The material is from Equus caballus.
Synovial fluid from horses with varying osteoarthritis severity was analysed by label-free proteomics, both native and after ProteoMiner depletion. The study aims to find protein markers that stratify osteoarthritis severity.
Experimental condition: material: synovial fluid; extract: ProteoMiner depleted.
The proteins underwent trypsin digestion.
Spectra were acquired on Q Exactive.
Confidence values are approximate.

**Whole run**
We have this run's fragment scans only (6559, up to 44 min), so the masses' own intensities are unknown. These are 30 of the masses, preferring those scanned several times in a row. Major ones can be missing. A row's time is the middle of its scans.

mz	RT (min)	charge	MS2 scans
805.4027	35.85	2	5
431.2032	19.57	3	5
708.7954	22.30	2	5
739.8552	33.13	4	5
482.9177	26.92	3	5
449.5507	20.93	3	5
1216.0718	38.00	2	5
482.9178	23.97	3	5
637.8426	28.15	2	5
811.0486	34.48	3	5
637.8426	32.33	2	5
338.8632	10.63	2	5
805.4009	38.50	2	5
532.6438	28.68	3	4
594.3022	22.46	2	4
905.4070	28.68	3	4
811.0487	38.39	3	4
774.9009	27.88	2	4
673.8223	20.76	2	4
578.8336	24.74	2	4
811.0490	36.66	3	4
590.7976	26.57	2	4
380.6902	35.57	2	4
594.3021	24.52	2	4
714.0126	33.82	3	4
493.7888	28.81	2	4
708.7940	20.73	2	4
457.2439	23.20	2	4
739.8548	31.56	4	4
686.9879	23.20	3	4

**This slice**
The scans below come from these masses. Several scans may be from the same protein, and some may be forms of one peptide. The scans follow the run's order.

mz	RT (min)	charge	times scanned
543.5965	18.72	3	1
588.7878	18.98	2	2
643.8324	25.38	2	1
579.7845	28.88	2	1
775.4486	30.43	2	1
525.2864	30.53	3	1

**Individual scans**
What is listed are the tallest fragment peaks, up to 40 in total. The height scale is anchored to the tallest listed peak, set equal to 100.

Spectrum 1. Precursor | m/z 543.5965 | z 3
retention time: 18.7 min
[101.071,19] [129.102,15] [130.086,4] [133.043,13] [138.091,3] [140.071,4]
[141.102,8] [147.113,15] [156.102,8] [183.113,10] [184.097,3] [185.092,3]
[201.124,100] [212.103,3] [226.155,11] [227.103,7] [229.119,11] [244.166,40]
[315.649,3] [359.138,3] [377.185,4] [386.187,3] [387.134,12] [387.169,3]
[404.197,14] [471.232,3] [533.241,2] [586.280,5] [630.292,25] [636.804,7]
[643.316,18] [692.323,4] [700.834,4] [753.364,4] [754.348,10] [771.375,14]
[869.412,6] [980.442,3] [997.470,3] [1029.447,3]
Ions assigned: 101.071 (imm(Q)), 129.102 (y(1)-H2O), 130.086 (y(1)-NH3), 133.043 (imm(C(cam))), 147.113 (y(1)), 201.124 (a(2)), 226.155 (y(2)-H2O), 227.103 (internal PE), 229.119 (b(2)), 244.166 (y(2)), 315.649 (y(5)^2), 386.187 (y(3)-H2O), 387.134 (internal PEC[Carbamidomethyl]), 387.169 (y(3)-NH3), 404.197 (y(3)), 471.232 (internal QRAD), 533.241 (y(4)), 586.280 (y(10)^2), 630.292 (y(5)), 636.804 (y(11)^2), 692.323 (y(12)-NH3^2), 700.834 (y(12)^2)
Assignment: DLQTAQRADPEC[Carbamidomethyl]PK, probability 0.99
From: Complement C3 (C3, A0A9L0RG95)

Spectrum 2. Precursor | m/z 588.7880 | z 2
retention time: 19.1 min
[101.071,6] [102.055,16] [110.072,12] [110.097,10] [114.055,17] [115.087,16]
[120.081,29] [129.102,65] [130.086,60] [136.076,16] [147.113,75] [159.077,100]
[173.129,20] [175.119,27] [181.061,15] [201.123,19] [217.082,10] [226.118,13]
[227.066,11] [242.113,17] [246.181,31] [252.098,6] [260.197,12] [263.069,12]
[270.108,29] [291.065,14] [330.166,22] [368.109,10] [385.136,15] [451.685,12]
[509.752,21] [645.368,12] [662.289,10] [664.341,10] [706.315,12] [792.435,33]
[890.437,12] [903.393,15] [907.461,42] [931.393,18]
Ions assigned: 101.071 (imm(Q)), 102.055 (imm(E)), 114.055 (a(1)), 120.081 (imm(F)), 129.102 (y(1)-H2O), 130.086 (y(1)-NH3), 147.113 (y(1)), 242.113 (a(2)), 246.181 (y(2)), 252.098 (b(2)-H2O), 270.108 (b(2)), 368.109 (b(3)-NH3), 385.136 (b(3)), 509.752 (y(8)-NH3^2), 645.368 (y(5)), 792.435 (y(6)), 890.437 (y(7)-NH3), 903.393 (a(7)), 907.461 (y(7)), 931.393 (b(7))
Assignment: [Delta:H(2)C(2)]-DQDFNREVK, probability 0.85 or something unlisted, probability 0.15
From: Prothrombin (F2, F7BFJ1)

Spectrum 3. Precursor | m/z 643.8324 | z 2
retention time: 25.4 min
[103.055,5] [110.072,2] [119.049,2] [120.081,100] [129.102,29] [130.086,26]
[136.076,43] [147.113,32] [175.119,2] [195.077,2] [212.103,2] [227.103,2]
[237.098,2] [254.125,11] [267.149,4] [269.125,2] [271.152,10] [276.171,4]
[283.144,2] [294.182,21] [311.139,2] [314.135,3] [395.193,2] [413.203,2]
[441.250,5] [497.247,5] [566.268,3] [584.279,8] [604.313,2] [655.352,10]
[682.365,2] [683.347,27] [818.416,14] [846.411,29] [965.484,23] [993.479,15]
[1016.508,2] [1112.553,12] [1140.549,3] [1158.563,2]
Ions assigned: 120.081 (imm(F)), 129.102 (y(1)-H2O), 130.086 (y(1)-NH3), 136.076 (imm(Y)), 147.113 (y(1)), 227.103 (internal PE), 254.125 (b(2)-NH3), 271.152 (b(2)), 276.171 (y(2)-H2O), 283.144 (internal YF-CO), 294.182 (y(2)), 311.139 (internal YF), 314.135 (internal PES), 413.203 (internal PESV), 441.250 (y(3)), 497.247 (b(4)), 566.268 (b(5)-H2O), 584.279 (b(5)), 604.313 (y(4)), 655.352 (a(6)), 683.347 (b(6)), 818.416 (a(7)), 846.411 (b(7)), 965.484 (a(8)), 993.479 (b(8)), 1016.508 (y(8)), 1112.553 (a(9)), 1140.549 (b(9))
Assignment: NRPESVYFFK, probability 0.99
From: SMB domain-containing protein (F6VTD3)

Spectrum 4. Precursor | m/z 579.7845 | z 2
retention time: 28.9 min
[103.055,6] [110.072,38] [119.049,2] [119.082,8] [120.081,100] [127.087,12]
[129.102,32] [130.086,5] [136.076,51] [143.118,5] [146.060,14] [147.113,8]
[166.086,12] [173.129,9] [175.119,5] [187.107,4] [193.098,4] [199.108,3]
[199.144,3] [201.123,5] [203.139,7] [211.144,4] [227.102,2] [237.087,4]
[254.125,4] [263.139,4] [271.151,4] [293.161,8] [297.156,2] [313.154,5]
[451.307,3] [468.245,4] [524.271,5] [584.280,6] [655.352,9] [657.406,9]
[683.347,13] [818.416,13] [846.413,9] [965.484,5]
Compared with scan 3, this peptide measures about 128.10 Da lighter. Recurring here: that scan's b(2), b(5), b(6) and b(7). Moved by the same mass: scan 3's y(2) to 166.086 (y(1) here), y(3) to 313.154 (y(2) here).
Ions assigned: 120.081 (imm(F)), 136.076 (imm(Y)), 166.086 (y(1)), 187.107 (internal SV), 199.108 (internal PE-CO), 227.102 (internal PE), 254.125 (b(2)-NH3), 263.139 (internal VY), 271.151 (b(2)), 313.154 (y(2)), 584.280 (b(5)), 655.352 (a(6)), 683.347 (b(6)), 818.416 (a(7)), 846.413 (b(7))
Assignment: NRPESVYFF, probability 0.99
From: SMB domain-containing protein (F6VTD3)

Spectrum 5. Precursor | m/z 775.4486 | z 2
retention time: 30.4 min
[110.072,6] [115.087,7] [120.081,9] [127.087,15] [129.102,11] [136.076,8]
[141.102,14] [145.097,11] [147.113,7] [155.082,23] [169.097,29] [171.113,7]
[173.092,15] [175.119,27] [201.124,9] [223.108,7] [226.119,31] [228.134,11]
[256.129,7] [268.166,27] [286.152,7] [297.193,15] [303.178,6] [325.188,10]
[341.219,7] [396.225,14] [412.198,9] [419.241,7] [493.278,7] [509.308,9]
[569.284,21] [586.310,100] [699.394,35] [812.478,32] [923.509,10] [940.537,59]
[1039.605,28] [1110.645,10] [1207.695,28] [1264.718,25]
Ions assigned: 141.102 (internal PA-CO), 145.097 (a(2)), 155.082 (b(2)-H2O), 169.097 (internal PA), 171.113 (internal LG), 173.092 (b(2)), 175.119 (y(1)), 226.119 (internal GPA), 228.134 (internal VQ), 268.166 (b(3)-H2O), 286.152 (y(2)-NH3), 303.178 (y(2)), 325.188 (b(4)-H2O), 341.219 (internal VQL), 396.225 (internal PAVQ), 412.198 (internal PWQ), 493.278 (b(6)-H2O), 509.308 (internal PAVQL), 569.284 (y(4)-NH3), 586.310 (y(4)), 699.394 (y(5)), 812.478 (y(6)), 923.509 (y(7)-NH3), 940.537 (y(7)), 1039.605 (y(8)), 1110.645 (y(9)), 1207.695 (y(10)), 1264.718 (y(11))
Assignment: ATLGPAVQLLPWQR, probability 0.99
From: Complement factor D (A0A3Q2LBP6)

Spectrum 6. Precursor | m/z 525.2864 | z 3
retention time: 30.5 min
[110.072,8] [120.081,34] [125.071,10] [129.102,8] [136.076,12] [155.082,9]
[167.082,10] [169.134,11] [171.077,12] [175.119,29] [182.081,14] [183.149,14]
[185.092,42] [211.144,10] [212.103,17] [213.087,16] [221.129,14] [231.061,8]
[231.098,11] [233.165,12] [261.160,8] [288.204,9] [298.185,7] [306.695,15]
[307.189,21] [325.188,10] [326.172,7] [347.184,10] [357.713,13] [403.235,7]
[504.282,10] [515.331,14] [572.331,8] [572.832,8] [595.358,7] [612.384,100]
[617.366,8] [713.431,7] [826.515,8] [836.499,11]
Ions assigned: 120.081 (imm(F)), 175.119 (y(1)), 288.204 (y(2)), 298.185 (y(5)-NH3^2), 306.695 (y(5)^2), 325.188 (internal PNI), 326.172 (internal DPL), 515.331 (y(4)), 595.358 (y(5)-NH3), 612.384 (y(5)), 713.431 (y(6)), 826.515 (y(7))
Assignment: GDPLFSMITPNILR, probability 0.90
From: Complement C3 (C3, A0A9L0RG95)

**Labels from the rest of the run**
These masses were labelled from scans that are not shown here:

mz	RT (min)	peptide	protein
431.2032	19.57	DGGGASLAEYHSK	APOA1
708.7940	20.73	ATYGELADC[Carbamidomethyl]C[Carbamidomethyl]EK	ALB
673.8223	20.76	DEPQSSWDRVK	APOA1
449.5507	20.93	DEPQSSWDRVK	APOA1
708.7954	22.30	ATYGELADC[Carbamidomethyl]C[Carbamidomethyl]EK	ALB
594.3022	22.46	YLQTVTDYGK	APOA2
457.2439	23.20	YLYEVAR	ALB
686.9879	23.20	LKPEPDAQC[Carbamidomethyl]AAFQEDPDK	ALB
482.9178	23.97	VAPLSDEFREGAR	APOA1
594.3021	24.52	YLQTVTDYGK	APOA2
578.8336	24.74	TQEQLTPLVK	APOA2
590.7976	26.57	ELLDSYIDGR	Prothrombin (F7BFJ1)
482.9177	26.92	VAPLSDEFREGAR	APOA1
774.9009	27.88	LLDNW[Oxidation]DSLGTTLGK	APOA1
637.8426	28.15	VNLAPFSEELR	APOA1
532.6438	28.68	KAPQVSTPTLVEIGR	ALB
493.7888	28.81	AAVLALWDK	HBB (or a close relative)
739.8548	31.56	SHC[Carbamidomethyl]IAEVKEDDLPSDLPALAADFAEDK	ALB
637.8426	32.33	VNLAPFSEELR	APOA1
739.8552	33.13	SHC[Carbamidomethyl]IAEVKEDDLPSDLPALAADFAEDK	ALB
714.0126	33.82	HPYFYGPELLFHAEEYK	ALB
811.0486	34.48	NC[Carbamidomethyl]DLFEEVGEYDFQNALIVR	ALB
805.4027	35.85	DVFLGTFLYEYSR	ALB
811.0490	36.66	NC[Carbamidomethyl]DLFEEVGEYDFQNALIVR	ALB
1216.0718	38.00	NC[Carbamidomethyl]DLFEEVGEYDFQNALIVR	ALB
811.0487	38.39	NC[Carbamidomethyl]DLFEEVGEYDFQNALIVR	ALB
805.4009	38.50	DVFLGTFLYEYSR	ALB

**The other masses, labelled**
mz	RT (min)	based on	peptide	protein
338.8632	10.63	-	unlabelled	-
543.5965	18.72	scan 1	DLQTAQRADPEC[Carbamidomethyl]PK	Complement C3 (A0A9L0RG95)
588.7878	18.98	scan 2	[Delta:H(2)C(2)]-DQDFNREVK	Prothrombin (F7BFJ1)
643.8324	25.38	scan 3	NRPESVYFFK	SMB domain-containing protein (F6VTD3)
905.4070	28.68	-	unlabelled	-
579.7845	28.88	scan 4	NRPESVYFF	SMB domain-containing protein (F6VTD3)
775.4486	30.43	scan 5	ATLGPAVQLLPWQR	Complement factor D (A0A3Q2LBP6)
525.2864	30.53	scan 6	GDPLFSMITPNILR	Complement C3 (A0A9L0RG95)
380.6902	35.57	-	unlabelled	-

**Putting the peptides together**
- Scans 1 and 6: 2 peptides of Complement C3 (C3, A0A9L0RG95). These scans cover residues 96-109 and 723-736 of its 1736 residues.
- Scans 3 and 4: 2 peptides of SMB domain-containing protein (F6VTD3). These scans cover residues 220-229 of its 374 residues.